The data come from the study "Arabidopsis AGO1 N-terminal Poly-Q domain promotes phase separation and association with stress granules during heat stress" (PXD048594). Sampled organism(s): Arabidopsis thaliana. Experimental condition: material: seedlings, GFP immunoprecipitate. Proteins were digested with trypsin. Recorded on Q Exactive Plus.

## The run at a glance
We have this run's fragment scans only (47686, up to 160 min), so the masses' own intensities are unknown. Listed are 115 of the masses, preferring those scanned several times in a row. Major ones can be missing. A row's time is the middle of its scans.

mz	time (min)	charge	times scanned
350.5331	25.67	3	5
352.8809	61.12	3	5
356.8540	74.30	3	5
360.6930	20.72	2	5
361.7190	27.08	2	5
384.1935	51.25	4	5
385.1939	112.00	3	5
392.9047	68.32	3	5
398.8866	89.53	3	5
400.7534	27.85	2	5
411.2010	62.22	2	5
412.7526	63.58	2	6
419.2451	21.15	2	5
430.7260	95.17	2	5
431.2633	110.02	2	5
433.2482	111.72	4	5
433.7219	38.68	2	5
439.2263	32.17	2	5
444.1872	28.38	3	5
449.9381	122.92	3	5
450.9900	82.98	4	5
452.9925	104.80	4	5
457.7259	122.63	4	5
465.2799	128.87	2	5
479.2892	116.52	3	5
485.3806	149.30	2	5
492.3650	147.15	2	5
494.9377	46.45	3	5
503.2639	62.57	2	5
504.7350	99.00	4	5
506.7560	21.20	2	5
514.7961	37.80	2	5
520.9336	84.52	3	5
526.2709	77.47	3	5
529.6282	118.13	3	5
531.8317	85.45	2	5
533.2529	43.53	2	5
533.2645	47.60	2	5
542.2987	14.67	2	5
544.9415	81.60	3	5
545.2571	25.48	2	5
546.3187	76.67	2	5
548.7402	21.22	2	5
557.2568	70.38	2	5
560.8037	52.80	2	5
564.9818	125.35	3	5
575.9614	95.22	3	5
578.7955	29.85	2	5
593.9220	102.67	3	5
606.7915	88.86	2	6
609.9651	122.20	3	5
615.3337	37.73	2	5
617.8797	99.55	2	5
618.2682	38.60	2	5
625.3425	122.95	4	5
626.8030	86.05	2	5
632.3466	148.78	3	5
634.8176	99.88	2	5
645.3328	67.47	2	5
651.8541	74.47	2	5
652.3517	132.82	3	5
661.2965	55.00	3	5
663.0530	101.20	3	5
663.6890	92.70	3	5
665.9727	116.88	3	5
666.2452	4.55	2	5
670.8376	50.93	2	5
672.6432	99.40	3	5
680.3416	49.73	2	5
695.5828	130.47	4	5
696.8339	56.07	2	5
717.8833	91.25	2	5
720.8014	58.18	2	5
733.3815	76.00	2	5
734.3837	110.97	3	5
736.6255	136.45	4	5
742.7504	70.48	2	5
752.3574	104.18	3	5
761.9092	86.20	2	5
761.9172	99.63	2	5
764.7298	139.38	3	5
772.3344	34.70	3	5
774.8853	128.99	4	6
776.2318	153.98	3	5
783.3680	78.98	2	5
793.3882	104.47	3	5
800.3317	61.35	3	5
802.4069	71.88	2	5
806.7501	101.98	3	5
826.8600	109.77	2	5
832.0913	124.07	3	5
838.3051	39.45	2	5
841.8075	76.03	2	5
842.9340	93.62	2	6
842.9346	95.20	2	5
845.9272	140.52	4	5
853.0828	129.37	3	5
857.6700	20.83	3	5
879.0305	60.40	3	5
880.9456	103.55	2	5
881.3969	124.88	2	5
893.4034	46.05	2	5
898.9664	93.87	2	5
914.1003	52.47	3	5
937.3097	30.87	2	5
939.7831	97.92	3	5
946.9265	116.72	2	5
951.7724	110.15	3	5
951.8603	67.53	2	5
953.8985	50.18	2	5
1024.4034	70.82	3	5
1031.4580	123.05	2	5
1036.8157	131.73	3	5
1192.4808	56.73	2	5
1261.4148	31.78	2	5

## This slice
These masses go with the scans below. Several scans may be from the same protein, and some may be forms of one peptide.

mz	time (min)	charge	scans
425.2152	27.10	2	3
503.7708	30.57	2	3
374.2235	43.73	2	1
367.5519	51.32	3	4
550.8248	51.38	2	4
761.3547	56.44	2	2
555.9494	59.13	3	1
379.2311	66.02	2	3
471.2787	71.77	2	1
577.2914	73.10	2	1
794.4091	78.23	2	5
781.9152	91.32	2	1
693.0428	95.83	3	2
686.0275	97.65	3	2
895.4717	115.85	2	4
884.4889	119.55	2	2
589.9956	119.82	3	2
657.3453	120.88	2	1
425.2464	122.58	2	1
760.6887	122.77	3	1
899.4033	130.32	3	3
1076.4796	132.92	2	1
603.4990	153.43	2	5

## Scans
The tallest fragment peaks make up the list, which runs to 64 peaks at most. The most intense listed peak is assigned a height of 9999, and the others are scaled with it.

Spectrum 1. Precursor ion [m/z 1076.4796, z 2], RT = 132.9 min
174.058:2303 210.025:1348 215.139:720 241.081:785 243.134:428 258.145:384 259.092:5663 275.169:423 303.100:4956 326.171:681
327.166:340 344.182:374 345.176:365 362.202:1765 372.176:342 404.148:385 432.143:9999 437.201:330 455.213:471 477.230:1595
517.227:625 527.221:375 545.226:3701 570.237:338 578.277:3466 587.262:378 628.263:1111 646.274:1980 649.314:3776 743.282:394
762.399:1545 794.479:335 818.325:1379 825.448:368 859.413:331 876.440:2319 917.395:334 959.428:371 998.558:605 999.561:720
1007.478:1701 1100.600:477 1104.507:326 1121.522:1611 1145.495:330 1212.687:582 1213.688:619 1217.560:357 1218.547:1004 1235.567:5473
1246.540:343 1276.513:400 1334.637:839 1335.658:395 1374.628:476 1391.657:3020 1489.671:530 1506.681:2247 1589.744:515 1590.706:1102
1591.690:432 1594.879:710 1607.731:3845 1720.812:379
Interpreted peaks:
m/z 174.06: b1+
m/z 215.14: internal IT
m/z 241.08: internal EE-H2O
m/z 243.13: internal EI
m/z 258.15: y2-NH3+
m/z 259.09: internal EE
m/z 275.17: y2+
m/z 303.10: b2+
m/z 326.17: internal EIT-H2O
m/z 344.18: internal EIT
m/z 345.18: y3-NH3+
m/z 362.20: y3+
m/z 372.18: internal EEI
m/z 404.15: a3+
m/z 432.14: b3+
m/z 477.23: y4+
m/z 527.22: b4-H2O+
m/z 545.23: b4+
m/z 578.28: y5+
m/z 628.26: b5-H2O+
m/z 646.27: b5+
m/z 649.31: y6+
m/z 762.40: y7+
m/z 818.33: b7+
m/z 859.41: y8-NH3+
m/z 876.44: y8+
m/z 917.40: b8+
m/z 1007.48: y9+
m/z 1121.52: y10+
m/z 1217.56: y11-H2O+
m/z 1218.55: y11-NH3+
m/z 1235.57: y11+
m/z 1276.51: b11+
m/z 1334.64: y12+
m/z 1374.63: y13-NH3+
m/z 1391.66: y13+
m/z 1506.68: y14+
m/z 1590.71: y15-NH3+
m/z 1607.73: y15+
m/z 1720.81: y16+
Sequence: (+42.01)-MEEITDGVNNMNLATDSQK
Reliability: confident

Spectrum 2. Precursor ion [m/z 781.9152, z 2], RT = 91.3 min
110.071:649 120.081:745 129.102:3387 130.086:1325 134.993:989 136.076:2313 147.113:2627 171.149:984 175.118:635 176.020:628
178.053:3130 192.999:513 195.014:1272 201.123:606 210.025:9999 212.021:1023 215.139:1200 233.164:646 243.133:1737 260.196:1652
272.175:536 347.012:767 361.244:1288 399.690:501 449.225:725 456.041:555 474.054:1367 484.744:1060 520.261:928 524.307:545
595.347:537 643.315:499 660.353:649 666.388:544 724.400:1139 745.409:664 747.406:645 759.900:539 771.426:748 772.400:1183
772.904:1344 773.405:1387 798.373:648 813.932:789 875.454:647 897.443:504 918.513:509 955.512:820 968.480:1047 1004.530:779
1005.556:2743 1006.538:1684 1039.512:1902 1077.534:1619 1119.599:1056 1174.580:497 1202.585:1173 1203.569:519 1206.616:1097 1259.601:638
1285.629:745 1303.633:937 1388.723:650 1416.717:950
Interpreted peaks:
m/z 129.10: y1-H2O+
m/z 130.09: y1-NH3+
m/z 136.08: Y immonium
m/z 147.11: y1+
m/z 260.20: y2+
m/z 361.24: y3+
m/z 399.69: b7++
m/z 449.23: b8++
m/z 484.74: b9++
m/z 520.26: b10++
m/z 524.31: y4+
m/z 595.35: y5+
m/z 643.32: b12-H2O++
m/z 666.39: y6+
m/z 724.40: y13++
m/z 772.90: parent-H2O++
m/z 773.41: parent-NH3++
m/z 798.37: b7+
m/z 897.44: b8+
m/z 968.48: b9+
m/z 1004.53: y9-H2O+
m/z 1039.51: b10+
m/z 1119.60: y10+
m/z 1174.58: a11+
m/z 1202.59: b11+
m/z 1285.63: b12-H2O+
m/z 1303.63: b12+
m/z 1388.72: a13+
m/z 1416.72: b13+
Sequence: DRATPEQVAAYTLK
Reliability: confident

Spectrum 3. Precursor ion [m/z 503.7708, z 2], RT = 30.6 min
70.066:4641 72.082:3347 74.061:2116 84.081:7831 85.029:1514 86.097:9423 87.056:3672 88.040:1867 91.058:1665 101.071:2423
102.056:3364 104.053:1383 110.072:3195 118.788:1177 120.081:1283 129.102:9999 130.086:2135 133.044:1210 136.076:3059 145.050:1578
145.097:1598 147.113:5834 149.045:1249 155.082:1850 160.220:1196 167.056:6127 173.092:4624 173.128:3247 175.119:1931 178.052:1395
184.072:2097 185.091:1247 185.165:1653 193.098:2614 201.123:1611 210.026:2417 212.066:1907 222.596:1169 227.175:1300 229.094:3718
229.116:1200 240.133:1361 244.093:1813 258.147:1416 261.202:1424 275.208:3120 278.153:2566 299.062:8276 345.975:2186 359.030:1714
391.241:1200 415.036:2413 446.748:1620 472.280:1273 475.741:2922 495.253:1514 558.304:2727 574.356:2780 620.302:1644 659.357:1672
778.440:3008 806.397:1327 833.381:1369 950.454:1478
Interpreted peaks:
m/z 72.08: V immonium
m/z 84.08: K-NH3 immonium
m/z 87.06: a1+
m/z 102.06: E immonium
m/z 120.08: F immonium
m/z 129.10: y1-H2O+
m/z 130.09: y1-NH3+
m/z 147.11: y1+
m/z 212.07: b2-NH3+
m/z 229.09: b2+
m/z 275.21: y2+
m/z 446.75: y8++
m/z 495.25: parent-NH3++
m/z 574.36: y5+
m/z 778.44: y7+
Sequence: NNGFAVEKK
Reliability: confident

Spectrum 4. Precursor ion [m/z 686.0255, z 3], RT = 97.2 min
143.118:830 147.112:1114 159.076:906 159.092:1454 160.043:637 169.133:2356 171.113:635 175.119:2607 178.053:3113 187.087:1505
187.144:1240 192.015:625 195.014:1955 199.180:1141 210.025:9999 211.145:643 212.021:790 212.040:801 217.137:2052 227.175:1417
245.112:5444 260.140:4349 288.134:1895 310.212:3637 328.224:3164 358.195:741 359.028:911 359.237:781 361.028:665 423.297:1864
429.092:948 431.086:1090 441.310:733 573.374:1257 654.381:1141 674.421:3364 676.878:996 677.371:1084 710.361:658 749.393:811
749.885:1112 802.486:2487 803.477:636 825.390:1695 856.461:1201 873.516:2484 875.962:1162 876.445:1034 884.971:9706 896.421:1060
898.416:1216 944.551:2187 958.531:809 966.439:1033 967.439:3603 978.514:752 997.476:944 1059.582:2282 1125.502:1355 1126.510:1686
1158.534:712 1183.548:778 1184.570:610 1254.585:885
Interpreted peaks:
m/z 159.09: W immonium
m/z 175.12: y1+
m/z 260.14: a2+
m/z 288.13: b2+
m/z 310.21: internal TLL-H2O
m/z 328.22: internal TLL
m/z 359.24: y3+
m/z 573.37: y5+
m/z 674.42: y6+
m/z 802.49: y7+
m/z 856.46: y16++
m/z 873.52: y8+
m/z 875.96: y17-H2O++
m/z 876.45: y17-NH3++
m/z 884.97: y17++
m/z 898.42: b8+
m/z 944.55: y9+
m/z 997.48: b9+
m/z 1059.58: y10+
m/z 1183.55: b11+
m/z 1254.59: b12+
Sequence: TWGGRPENVN(+0.98)AAQTTLLAR
Reliability: confident

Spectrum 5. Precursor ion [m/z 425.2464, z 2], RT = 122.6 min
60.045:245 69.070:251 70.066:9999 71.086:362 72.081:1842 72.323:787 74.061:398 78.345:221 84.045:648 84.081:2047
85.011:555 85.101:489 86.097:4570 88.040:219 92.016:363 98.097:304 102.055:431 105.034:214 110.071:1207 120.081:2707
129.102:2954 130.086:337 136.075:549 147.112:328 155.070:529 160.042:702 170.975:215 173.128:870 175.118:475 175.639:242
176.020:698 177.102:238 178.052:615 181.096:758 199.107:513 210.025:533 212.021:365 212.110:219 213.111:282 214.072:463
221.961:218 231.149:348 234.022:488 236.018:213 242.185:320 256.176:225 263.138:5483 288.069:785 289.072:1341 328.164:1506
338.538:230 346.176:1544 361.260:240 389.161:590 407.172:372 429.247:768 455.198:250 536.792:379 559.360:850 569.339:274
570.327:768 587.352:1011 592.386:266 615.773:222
Interpreted peaks: no ion series assigned
Sequence: unidentified

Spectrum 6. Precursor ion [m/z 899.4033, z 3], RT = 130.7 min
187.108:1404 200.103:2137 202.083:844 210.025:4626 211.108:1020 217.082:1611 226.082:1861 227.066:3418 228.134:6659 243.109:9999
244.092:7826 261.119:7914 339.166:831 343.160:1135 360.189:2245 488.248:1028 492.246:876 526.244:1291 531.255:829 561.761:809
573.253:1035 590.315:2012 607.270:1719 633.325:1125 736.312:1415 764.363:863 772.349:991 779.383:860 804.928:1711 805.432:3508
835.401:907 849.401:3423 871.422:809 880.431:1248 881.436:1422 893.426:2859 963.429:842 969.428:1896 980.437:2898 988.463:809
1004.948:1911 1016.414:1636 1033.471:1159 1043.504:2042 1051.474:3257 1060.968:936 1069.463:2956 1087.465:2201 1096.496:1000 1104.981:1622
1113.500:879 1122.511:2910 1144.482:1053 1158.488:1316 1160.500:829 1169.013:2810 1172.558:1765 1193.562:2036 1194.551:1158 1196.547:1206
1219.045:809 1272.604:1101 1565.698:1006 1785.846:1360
Interpreted peaks:
m/z 200.10: internal AQ
m/z 217.08: b2+
m/z 228.13: internal QV
m/z 243.11: y2-H2O+
m/z 244.09: y2-NH3+
m/z 261.12: y2+
m/z 343.16: y3-NH3+
m/z 360.19: y3+
m/z 488.25: y4+
m/z 492.25: b4+
m/z 526.24: b9++
m/z 561.76: b10++
m/z 607.27: b5+
m/z 736.31: b6+
m/z 849.40: b7+
m/z 963.43: b8-NH3+
m/z 969.43: b17++
m/z 980.44: b8+
m/z 1004.95: b18++
m/z 1033.47: b9-H2O+
m/z 1051.47: b9+
m/z 1060.97: b19-NH3++
m/z 1069.46: b19++
m/z 1104.98: b20++
m/z 1113.50: y10-H2O+
m/z 1122.51: b10+
m/z 1160.50: b21-NH3++
m/z 1169.01: b21++
m/z 1193.56: b11+
m/z 1565.70: b14+
Sequence: SEKFDELMAAANEEKEDAEAQVQN
Reliability: confident

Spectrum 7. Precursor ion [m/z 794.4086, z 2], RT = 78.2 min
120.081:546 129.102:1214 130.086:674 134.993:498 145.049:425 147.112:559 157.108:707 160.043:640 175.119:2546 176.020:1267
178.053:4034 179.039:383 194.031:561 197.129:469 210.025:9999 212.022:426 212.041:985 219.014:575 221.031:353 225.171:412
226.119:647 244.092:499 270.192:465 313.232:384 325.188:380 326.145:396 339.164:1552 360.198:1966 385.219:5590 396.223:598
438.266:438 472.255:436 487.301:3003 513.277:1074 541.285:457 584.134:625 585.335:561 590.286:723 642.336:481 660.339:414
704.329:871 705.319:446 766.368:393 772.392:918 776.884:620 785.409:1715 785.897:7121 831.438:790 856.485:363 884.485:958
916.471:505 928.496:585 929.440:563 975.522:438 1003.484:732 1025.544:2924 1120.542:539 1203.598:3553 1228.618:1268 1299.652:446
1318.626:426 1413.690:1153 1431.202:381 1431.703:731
Interpreted peaks:
m/z 157.11: y1-H2O+
m/z 175.12: y1+
m/z 244.09: internal EN
m/z 270.19: b2+
m/z 360.20: y3+
m/z 385.22: b3+
m/z 472.26: b4+
m/z 541.29: b10-H2O++
m/z 585.34: b5+
m/z 590.29: y5+
m/z 704.33: y6+
m/z 785.41: parent-H2O++
m/z 785.90: parent-NH3++
m/z 856.49: a8+
m/z 884.49: b8+
m/z 929.44: y8-NH3+
m/z 1003.48: y9+
m/z 1203.60: y11+
m/z 1228.62: b11+
m/z 1299.65: b12+
m/z 1318.63: y12+
m/z 1413.69: b13+
m/z 1431.70: y13+
Sequence: RLDSIGLENTEANR
Reliability: confident

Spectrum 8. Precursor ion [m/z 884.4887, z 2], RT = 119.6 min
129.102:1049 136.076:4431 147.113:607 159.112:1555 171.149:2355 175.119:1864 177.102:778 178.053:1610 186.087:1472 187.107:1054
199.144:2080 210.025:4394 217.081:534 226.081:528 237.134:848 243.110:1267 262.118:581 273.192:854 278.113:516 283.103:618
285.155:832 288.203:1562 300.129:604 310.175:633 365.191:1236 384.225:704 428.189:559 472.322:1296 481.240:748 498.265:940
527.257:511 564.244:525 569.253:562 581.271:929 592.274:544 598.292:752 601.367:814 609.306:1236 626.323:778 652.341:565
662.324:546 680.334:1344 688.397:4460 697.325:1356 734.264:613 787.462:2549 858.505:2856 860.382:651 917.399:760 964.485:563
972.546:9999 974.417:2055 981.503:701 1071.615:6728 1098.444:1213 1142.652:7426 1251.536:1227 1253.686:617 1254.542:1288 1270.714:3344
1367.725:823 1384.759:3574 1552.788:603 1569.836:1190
Interpreted peaks:
m/z 159.11: internal VS-CO
m/z 171.15: a2+
m/z 175.12: y1+
m/z 186.09: internal GQ
m/z 187.11: internal VS
m/z 199.14: b2+
m/z 217.08: internal SE
m/z 243.11: internal QN
m/z 285.16: internal VGQ
m/z 288.20: y2+
m/z 300.13: internal GQN
m/z 384.23: b4+
m/z 428.19: internal GQNQ
m/z 472.32: y4+
m/z 481.24: b5-NH3+
m/z 498.27: b5+
m/z 601.37: y5+
m/z 609.31: b6-NH3+
m/z 626.32: b6+
m/z 680.33: b7-NH3+
m/z 688.40: y6+
m/z 787.46: y7+
m/z 858.51: y8+
m/z 964.49: b10-NH3+
m/z 972.55: y9+
m/z 981.50: b10+
m/z 1071.62: y10+
m/z 1142.65: y11+
m/z 1253.69: y12-NH3+
m/z 1270.71: y12+
m/z 1367.73: y13-NH3+
m/z 1384.76: y13+
m/z 1552.79: y15-NH3+
m/z 1569.84: y15+
Sequence: VVGQNQAVNAVSEAILR
Reliability: confident
Probable co-eluting peptide: VHQPNYEDDVGFGGYGGYGAGSDYK [z=3] - y1+ 147.11, b2+ 237.13, y2+ 310.18, b3+ 365.19, y5+ 569.25, y8+ 860.38, y9+ 917.40, y10+ 974.42, b9+ 1098.44, b11+ 1254.54

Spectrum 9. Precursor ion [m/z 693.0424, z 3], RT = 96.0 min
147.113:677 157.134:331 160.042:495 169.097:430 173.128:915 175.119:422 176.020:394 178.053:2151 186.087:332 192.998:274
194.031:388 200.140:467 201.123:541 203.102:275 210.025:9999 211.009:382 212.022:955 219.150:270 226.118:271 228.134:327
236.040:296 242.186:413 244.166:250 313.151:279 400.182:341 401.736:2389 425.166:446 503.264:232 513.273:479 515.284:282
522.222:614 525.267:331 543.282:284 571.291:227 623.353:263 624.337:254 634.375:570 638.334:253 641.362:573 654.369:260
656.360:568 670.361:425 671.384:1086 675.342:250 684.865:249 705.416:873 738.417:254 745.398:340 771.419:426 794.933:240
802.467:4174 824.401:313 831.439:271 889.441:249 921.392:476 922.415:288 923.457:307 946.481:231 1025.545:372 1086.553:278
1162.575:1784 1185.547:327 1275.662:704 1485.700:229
Interpreted peaks:
m/z 147.11: y1+
m/z 242.19: b2+
m/z 313.15: internal PSQ
m/z 400.18: internal PSQS
m/z 401.74: y8++
m/z 425.17: internal PPDD
m/z 522.22: internal PPPDD
m/z 543.28: internal PASSSL
m/z 623.35: b6-H2O+
m/z 624.34: b6-NH3+
m/z 634.38: y6+
m/z 638.33: b12++
m/z 641.36: b6+
m/z 670.36: y13++
m/z 705.42: y7+
m/z 738.42: b7+
m/z 802.47: y8+
m/z 1162.58: b11+
m/z 1275.66: b12+
Sequence: KLPSQSPPPDDIPASSSLIK
Reliability: fairly confident

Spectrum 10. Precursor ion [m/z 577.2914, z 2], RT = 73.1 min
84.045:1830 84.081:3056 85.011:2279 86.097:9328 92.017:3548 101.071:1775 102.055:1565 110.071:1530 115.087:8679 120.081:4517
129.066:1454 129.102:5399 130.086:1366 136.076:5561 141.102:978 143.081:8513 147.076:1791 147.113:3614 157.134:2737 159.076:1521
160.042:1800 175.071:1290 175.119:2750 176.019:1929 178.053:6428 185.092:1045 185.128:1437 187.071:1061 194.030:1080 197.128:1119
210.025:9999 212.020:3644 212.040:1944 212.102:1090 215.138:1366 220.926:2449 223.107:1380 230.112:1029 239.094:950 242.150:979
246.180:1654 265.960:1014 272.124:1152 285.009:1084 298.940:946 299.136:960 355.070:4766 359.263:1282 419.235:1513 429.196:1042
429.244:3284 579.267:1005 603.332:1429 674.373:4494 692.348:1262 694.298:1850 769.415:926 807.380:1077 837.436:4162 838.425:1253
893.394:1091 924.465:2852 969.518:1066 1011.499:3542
Interpreted peaks:
m/z 84.05: E-H2O immonium
m/z 84.08: K-NH3 immonium
m/z 86.10: L/I immonium
m/z 102.06: E immonium
m/z 115.09: a2+
m/z 129.10: y1-H2O+
m/z 130.09: y1-NH3+
m/z 136.08: Y immonium
m/z 143.08: b2+
m/z 147.11: y1+
m/z 212.10: b3-H2O+
m/z 230.11: b3+
m/z 246.18: y2+
m/z 299.14: b4-H2O+
m/z 359.26: y3+
m/z 429.20: internal ADEL
m/z 603.33: y5+
m/z 674.37: y6+
m/z 837.44: y7+
m/z 924.47: y8+
m/z 1011.50: y9+
Sequence: AASSYADELVK
Reliability: confident

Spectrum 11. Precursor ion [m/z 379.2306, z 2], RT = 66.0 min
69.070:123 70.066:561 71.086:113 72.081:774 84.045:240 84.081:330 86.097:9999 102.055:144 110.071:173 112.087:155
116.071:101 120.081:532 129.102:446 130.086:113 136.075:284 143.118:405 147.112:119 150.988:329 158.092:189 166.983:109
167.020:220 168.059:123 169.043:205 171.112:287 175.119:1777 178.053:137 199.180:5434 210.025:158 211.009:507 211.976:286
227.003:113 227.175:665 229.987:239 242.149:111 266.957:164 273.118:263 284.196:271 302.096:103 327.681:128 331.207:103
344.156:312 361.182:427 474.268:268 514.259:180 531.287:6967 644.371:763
Interpreted peaks:
m/z 86.10: L/I immonium
m/z 112.09: R-NH3 immonium
m/z 143.12: internal IG-CO
m/z 158.09: y1-NH3+
m/z 171.11: internal IG
m/z 175.12: y1+
m/z 199.18: a2+
m/z 227.18: b2+
m/z 242.15: internal GLA
m/z 273.12: y2-NH3+
m/z 284.20: b3+
m/z 344.16: y3-NH3+
m/z 361.18: y3+
m/z 474.27: y4+
m/z 514.26: y5-NH3+
m/z 531.29: y5+
m/z 644.37: y6+
Sequence: LIGLADR
Reliability: confident

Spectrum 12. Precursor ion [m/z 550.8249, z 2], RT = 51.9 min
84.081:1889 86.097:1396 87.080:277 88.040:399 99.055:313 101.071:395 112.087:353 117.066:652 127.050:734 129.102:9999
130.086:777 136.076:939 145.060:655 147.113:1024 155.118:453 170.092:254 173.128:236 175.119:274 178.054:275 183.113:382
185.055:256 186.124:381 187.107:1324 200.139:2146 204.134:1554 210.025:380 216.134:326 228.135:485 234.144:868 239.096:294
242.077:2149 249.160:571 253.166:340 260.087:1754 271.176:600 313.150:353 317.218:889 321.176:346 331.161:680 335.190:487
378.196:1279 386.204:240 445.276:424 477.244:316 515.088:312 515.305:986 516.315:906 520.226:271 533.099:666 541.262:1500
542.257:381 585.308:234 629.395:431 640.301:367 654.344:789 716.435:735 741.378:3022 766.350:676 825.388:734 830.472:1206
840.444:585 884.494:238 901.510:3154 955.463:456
Interpreted peaks:
m/z 84.08: K-NH3 immonium
m/z 86.10: L/I immonium
m/z 101.07: Q immonium
m/z 129.10: y1-H2O+
m/z 130.09: y1-NH3+
m/z 147.11: y1+
m/z 183.11: b2-NH3+
m/z 186.12: y2-H2O+
m/z 187.11: y2-NH3+
m/z 200.14: b2+
m/z 204.13: y2+
m/z 253.17: b3-H2O+
m/z 271.18: b3+
m/z 317.22: y3+
m/z 386.20: internal ANSL
m/z 445.28: y4+
m/z 515.31: y10++
m/z 516.32: y5+
m/z 629.40: y6+
m/z 716.44: y7+
m/z 830.47: y8+
m/z 901.51: y9+
Sequence: AKANSLAQLGK
Reliability: confident

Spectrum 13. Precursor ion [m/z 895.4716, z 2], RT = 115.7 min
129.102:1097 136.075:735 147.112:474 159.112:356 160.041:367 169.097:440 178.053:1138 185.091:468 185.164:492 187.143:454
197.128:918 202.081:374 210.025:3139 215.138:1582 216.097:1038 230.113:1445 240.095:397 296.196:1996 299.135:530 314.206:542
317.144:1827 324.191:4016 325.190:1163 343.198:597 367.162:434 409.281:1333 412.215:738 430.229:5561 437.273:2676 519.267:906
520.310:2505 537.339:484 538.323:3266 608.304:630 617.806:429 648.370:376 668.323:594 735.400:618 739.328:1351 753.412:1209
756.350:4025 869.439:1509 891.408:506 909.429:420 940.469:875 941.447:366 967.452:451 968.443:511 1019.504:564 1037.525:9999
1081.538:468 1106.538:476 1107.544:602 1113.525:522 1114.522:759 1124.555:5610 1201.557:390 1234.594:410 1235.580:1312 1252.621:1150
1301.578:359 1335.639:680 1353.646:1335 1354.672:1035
Interpreted peaks: no ion series assigned
Sequence: no reliable match

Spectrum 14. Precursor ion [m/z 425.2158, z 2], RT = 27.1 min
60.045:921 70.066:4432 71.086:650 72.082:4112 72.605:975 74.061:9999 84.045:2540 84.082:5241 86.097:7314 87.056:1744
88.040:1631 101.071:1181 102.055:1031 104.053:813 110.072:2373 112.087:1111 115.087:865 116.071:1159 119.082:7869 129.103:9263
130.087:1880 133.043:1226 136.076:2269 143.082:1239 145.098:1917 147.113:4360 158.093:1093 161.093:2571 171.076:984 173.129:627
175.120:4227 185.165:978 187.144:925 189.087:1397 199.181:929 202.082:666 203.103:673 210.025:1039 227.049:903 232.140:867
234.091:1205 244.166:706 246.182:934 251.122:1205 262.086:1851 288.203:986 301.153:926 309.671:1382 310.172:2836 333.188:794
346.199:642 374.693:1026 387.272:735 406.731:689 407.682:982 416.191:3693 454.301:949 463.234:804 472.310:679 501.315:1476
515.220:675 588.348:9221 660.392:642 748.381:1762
Interpreted peaks:
m/z 60.05: S immonium
m/z 72.08: V immonium
m/z 74.06: a1+
m/z 86.10: L/I immonium
m/z 87.06: N immonium
m/z 112.09: R-NH3 immonium
m/z 133.04: C(cam) immonium
m/z 158.09: y1-NH3+
m/z 175.12: y1+
m/z 234.09: a2+
m/z 262.09: b2+
m/z 288.20: y2+
m/z 301.15: internal SNV
m/z 374.69: y6++
m/z 387.27: y3+
m/z 501.32: y4+
m/z 588.35: y5+
m/z 748.38: y6+
Sequence: TC(+57.02)SNVLR
Reliability: confident

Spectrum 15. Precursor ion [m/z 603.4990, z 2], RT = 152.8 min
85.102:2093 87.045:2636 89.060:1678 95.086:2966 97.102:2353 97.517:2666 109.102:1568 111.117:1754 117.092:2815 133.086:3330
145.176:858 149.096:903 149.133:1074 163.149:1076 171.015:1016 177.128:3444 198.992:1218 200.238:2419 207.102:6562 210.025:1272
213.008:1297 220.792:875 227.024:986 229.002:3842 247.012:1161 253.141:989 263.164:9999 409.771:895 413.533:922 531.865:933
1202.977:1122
Interpreted peaks: no ion series assigned
Sequence: no peptide assigned

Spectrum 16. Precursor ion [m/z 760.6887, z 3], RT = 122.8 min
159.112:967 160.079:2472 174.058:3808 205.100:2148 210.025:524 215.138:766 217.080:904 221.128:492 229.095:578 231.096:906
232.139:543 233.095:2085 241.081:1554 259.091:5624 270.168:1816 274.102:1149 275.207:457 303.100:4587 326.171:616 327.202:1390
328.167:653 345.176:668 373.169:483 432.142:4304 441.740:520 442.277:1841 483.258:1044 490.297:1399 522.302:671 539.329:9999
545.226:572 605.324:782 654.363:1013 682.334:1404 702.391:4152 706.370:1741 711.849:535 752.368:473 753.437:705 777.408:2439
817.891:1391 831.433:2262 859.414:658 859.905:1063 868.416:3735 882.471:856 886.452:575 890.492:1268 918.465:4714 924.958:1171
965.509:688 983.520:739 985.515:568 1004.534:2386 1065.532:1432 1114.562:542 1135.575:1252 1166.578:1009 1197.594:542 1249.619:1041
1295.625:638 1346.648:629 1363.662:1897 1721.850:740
Relative to scan 1, this peptide measures about 128.10 Da heavier. Shared peaks include scan 1's b1+, b2+, b3+ and b4+. Moved by the same mass: scan 1's y3+ to 490.30 (y4+ here), y4+ to 605.32 (y5+ here), y5+ to 706.37 (y6+ here), y6+ to 777.41 (y7+ here), y7+ to 890.49 (y8+ here).
Interpreted peaks:
m/z 174.06: b1+
m/z 274.10: internal TDG
m/z 275.21: y2+
m/z 303.10: b2+
m/z 345.18: y6-NH3++
m/z 373.17: internal TDGV
m/z 432.14: b3+
m/z 490.30: y4+
m/z 545.23: b4+
m/z 605.32: y5+
m/z 682.33: y12++
m/z 706.37: y6+
m/z 777.41: y7+
m/z 817.89: y15++
m/z 859.41: y16-H2O++
m/z 859.91: y16-NH3++
m/z 868.42: y16++
m/z 890.49: y8+
m/z 924.96: y17++
m/z 1004.53: y9+
m/z 1135.58: y10+
m/z 1249.62: y11+
m/z 1363.66: y12+
Sequence: (+42.01)-MEEITDGVNNMNLATDSQKK
Reliability: confident
Probable co-eluting peptide: MTPTKPMVVETFSEYPPLGR [z=3] - y2+ 232.14, b2+ 233.10, y4+ 442.28, y5+ 539.33, y6+ 702.39, y7+ 831.43, b8+ 886.45, y8+ 918.47, b9+ 985.52, y9+ 1065.53, b10+ 1114.56, y10+ 1166.58, y11+ 1295.63, y15+ 1721.85

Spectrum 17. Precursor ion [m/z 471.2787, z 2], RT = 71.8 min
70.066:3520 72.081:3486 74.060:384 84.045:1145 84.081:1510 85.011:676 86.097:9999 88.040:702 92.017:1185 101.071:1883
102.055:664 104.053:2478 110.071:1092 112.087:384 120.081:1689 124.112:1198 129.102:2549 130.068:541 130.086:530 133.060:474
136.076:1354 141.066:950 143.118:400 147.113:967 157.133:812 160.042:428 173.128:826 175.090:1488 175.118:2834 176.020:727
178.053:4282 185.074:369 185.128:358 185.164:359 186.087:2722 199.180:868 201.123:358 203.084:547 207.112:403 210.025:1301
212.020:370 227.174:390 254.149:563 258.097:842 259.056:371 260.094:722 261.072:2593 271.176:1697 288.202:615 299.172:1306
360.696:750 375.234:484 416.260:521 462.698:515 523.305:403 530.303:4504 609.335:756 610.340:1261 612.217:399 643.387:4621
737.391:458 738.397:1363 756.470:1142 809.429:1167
Interpreted peaks:
m/z 84.05: Q-NH3 immonium
m/z 86.10: L/I immonium
m/z 101.07: Q immonium
m/z 112.09: R-NH3 immonium
m/z 175.12: y1+
m/z 186.09: b3+
m/z 271.18: y2-NH3+
m/z 288.20: y2+
m/z 299.17: b4+
m/z 416.26: y3+
m/z 530.30: y4+
m/z 643.39: y5+
m/z 756.47: y6+
Sequence: GGALINQLR
Reliability: confident

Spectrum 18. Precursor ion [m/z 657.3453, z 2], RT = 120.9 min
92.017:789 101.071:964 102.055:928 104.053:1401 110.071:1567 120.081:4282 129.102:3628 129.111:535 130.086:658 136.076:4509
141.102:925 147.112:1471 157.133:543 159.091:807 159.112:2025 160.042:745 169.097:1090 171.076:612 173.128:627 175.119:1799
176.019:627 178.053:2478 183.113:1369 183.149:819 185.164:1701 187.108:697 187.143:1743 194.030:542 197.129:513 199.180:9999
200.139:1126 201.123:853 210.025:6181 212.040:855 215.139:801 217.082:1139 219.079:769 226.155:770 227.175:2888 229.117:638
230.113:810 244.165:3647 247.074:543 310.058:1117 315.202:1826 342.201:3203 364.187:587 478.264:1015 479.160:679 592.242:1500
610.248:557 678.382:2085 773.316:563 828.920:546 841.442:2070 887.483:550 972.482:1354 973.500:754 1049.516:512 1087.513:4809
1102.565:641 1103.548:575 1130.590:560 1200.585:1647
Interpreted peaks:
m/z 104.05: M immonium
m/z 129.10: y1-H2O+
m/z 130.09: y1-NH3+
m/z 136.08: Y immonium
m/z 141.10: internal AP-CO
m/z 147.11: y1+
m/z 169.10: internal AP
m/z 173.13: internal SL-CO
m/z 183.11: internal SL-H2O
m/z 199.18: a2+
m/z 201.12: internal SL
m/z 219.08: internal DM-CO
m/z 226.16: y2-H2O+
m/z 227.18: b2+
m/z 229.12: internal LD
m/z 244.17: y2+
m/z 247.07: internal DM
m/z 315.20: y3+
m/z 342.20: b3+
m/z 364.19: internal YSL
m/z 478.26: y4+
m/z 678.38: y6+
m/z 841.44: y7+
m/z 972.48: y8+
m/z 1087.51: y9+
m/z 1200.59: y10+
Sequence: ILDMYSLYAPK
Reliability: confident

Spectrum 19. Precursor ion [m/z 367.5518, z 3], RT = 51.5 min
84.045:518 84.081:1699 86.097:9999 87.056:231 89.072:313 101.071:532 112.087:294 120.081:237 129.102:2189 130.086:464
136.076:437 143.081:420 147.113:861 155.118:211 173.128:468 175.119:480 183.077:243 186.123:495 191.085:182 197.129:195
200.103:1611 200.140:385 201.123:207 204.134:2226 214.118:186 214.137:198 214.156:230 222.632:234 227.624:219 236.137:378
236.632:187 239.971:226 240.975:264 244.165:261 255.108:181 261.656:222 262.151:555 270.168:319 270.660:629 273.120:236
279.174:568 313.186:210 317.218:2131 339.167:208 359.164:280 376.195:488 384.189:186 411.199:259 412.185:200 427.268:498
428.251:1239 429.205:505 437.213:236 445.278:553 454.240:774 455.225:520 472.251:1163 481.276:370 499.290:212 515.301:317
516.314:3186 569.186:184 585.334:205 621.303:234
Same neutral mass as scan 12, at another charge and at about the same time. The peaks in common include scan 12's b2+, y1+, y2+, y3+, y4+, y5+ and y10++.
Interpreted peaks:
m/z 84.05: Q-NH3 immonium
m/z 84.08: K-NH3 immonium
m/z 86.10: L/I immonium
m/z 87.06: N immonium
m/z 101.07: Q immonium
m/z 129.10: y1-H2O+
m/z 130.09: y1-NH3+
m/z 147.11: y1+
m/z 173.13: internal SL-CO
m/z 186.12: y2-H2O+
m/z 200.10: internal AQ
m/z 200.14: b2+
m/z 201.12: internal SL
m/z 204.13: y2+
m/z 227.62: b5-H2O++
m/z 236.63: b5++
m/z 255.11: internal ANS-H2O
m/z 273.12: internal ANS
m/z 313.19: internal LAQ
m/z 317.22: y3+
m/z 427.27: y4-H2O+
m/z 428.25: y4-NH3+
m/z 445.28: y4+
m/z 454.24: b5-H2O+
m/z 455.23: b5-NH3+
m/z 472.25: b5+
m/z 499.29: y5-NH3+
m/z 515.30: y10++
m/z 516.31: y5+
m/z 585.33: b6+
Sequence: AKANSLAQLGK
Reliability: confident

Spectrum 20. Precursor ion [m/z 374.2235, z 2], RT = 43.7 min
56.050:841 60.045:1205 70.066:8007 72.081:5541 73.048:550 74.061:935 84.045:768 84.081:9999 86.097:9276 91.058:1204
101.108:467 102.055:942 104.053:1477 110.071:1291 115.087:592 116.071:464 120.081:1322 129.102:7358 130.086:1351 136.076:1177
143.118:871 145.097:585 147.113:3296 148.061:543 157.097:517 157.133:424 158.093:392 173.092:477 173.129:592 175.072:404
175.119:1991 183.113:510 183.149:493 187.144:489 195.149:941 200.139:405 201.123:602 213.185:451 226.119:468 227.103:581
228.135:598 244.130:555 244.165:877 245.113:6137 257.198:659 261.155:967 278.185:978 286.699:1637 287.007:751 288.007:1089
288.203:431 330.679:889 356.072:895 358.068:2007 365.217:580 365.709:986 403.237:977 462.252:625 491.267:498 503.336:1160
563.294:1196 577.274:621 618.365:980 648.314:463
Interpreted peaks:
m/z 70.07: P immonium
m/z 72.08: V immonium
m/z 74.06: a1+
m/z 84.08: K-NH3 immonium
m/z 101.11: K immonium
m/z 120.08: F immonium
m/z 129.10: y1-H2O+
m/z 130.09: y1-NH3+
m/z 147.11: y1+
m/z 173.13: a2+
m/z 183.11: b2-H2O+
m/z 201.12: b2+
m/z 244.17: y2+
m/z 365.22: parent-H2O++
m/z 365.71: parent-NH3++
m/z 403.24: internal VGVF
Sequence: TVGVFPK
Reliability: fairly confident

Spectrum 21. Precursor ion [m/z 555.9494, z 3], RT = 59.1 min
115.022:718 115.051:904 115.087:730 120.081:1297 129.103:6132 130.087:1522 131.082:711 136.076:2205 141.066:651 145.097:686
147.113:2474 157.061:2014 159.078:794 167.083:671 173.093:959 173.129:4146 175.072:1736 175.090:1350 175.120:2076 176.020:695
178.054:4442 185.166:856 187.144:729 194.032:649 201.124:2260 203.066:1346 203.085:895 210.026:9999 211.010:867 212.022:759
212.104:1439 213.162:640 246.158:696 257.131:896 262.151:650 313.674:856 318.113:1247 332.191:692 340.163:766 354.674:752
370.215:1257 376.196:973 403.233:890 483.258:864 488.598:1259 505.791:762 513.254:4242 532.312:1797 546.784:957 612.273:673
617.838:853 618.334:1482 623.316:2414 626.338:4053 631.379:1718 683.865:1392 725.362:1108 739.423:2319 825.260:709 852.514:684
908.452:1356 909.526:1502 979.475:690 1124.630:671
Interpreted peaks:
m/z 175.07: a2+
m/z 175.12: y1+
m/z 203.07: b2+
m/z 257.13: y4++
m/z 262.15: y2+
m/z 313.67: y5++
m/z 340.16: internal PNQ
m/z 370.22: y6++
m/z 376.20: y3+
m/z 488.60: y13+++
m/z 505.79: y9++
m/z 513.25: y4+
m/z 612.27: internal PNQNTG
m/z 617.84: y11-H2O++
m/z 618.33: y11-NH3++
m/z 626.34: y5+
m/z 683.87: y12++
m/z 739.42: y6+
m/z 852.51: y7+
m/z 909.53: y8+
m/z 1124.63: y10+
Sequence: SDPNQNTGIIIHNSR
Reliability: confident

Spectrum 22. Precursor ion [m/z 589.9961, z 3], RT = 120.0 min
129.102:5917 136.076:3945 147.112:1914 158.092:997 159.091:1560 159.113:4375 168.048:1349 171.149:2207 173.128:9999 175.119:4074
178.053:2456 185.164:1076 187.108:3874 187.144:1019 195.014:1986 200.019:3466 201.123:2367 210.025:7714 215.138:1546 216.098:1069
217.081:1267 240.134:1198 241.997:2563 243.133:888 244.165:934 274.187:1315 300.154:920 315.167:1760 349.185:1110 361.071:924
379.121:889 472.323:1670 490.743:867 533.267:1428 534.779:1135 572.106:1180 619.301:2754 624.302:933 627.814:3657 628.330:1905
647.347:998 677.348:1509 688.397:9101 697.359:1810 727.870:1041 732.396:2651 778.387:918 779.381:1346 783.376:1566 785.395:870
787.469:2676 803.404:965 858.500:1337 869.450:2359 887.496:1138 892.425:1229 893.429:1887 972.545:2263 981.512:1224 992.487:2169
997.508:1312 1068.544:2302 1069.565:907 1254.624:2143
The same neutral mass as scan 8, in a different charge state and at about the same time. Recurring here: that scan's b10+, y1+, y4+, y6+, y7+, y8+ and y9+.
Interpreted peaks:
m/z 158.09: y1-NH3+
m/z 171.15: a2+
m/z 175.12: y1+
m/z 472.32: y4+
m/z 688.40: y6+
m/z 697.36: b7+
m/z 787.47: y7+
m/z 858.50: y8+
m/z 972.55: y9+
m/z 981.51: b10+
Sequence: VVGQNQAVNAVSEAILR
Reliability: fairly confident
Probable co-eluting peptide: SLNTVWAQHLSEEVR [z=3] - b2+ 201.12, y2+ 274.19, b3+ 315.17, y5+ 619.30, y7+ 869.45, y8+ 997.51, y9+ 1068.54, y10+ 1254.62

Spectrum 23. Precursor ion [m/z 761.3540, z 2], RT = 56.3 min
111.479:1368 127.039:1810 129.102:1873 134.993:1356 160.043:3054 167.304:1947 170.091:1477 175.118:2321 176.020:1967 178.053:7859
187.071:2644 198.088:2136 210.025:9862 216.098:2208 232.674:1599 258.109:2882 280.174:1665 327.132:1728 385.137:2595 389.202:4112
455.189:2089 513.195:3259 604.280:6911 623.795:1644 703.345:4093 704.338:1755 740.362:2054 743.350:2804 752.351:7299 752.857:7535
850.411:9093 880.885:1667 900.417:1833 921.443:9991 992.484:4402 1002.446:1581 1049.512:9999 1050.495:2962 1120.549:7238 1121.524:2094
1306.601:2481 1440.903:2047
Interpreted peaks:
m/z 175.12: y1+
m/z 187.07: internal GE
m/z 198.09: b2-H2O+
m/z 216.10: b2+
m/z 258.11: internal GEA
m/z 385.14: b4-NH3+
m/z 455.19: b5-H2O+
m/z 513.20: b6-NH3+
m/z 604.28: y6+
m/z 703.35: y7+
m/z 752.35: parent-H2O++
m/z 752.86: parent-H2O++ 13C
m/z 850.41: y8+
m/z 900.42: b10-H2O+
m/z 921.44: y9+
m/z 992.48: y10+
m/z 1049.51: y11+
m/z 1120.55: y12+
m/z 1306.60: y14+
Sequence: QSGEAGAAFVNSGGNR
Reliability: confident

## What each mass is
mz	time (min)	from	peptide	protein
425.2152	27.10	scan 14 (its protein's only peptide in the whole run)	TC(+57.02)SNVLR	Hydrophobic seed protein domain-containing protein (A0A5S9XUT2) (rests on one peptide)
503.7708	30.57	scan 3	NNGFAVEKK	At2g34160
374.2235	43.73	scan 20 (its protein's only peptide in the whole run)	TVGVFPK	ABCG7 (rests on one peptide)
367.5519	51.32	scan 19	AKANSLAQLGK	FBA2 (or a close relative)
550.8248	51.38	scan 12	AKANSLAQLGK	FBA2 (or a close relative)
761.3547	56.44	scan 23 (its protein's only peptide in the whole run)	QSGEAGAAFVNSGGNR	DUF1995 domain-containing protein (A0A5S9Y7W3) (rests on one peptide)
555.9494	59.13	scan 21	SDPNQNTGIIIHNSR	PME17
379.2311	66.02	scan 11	LIGLADR	CLPB1
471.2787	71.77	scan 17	GGALINQLR	Uncharacterized protein F8M21_160 (Q9LXF5)
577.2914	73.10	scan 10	AASSYADELVK	FBA2
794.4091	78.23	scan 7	RLDSIGLENTEANR	FBA2
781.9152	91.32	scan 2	DRATPEQVAAYTLK	FBA2
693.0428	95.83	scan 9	KLPSQSPPPDDIPASSSLIK	CLPB1
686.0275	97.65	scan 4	TWGGRPENVN(+0.98)AAQTTLLAR	FBA2
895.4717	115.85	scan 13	unassigned	-
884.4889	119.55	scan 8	VVGQNQAVNAVSEAILR	CLPB1
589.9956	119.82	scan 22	VVGQNQAVNAVSEAILR	CLPB1
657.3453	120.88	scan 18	ILDMYSLYAPK	SCPL34
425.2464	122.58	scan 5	unassigned	-
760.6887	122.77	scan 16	(+42.01)-MEEITDGVNNMNLATDSQKK	At2g34160
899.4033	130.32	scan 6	SEKFDELMAAANEEKEDAEAQVQN	At2g34160
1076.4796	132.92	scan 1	(+42.01)-MEEITDGVNNMNLATDSQK	At2g34160
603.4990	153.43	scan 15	unassigned	-

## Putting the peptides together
- Scans 1, 3, 6 and 16: 4 peptides of Uncharacterized protein At2g34160 (At2g34160, O22969). These scans cover residues 1-20, 70-78 and 107-130 of its 130 residues.
- Scans 2, 4, 7, 10, 12 and 19: 5 peptides of Fructose-bisphosphate aldolase 2, chloroplastic (FBA2, Q944G9). These scans cover residues 47-57, 82-95, 279-292 and 348-377 of its 398 residues. 1 of the peptides could also come from a close relative.
- Scans 8, 9, 11 and 22: 3 peptides of Chaperone protein ClpB1 (CLPB1, P42730). These scans cover residues 72-91, 560-566 and 571-587 of its 911 residues.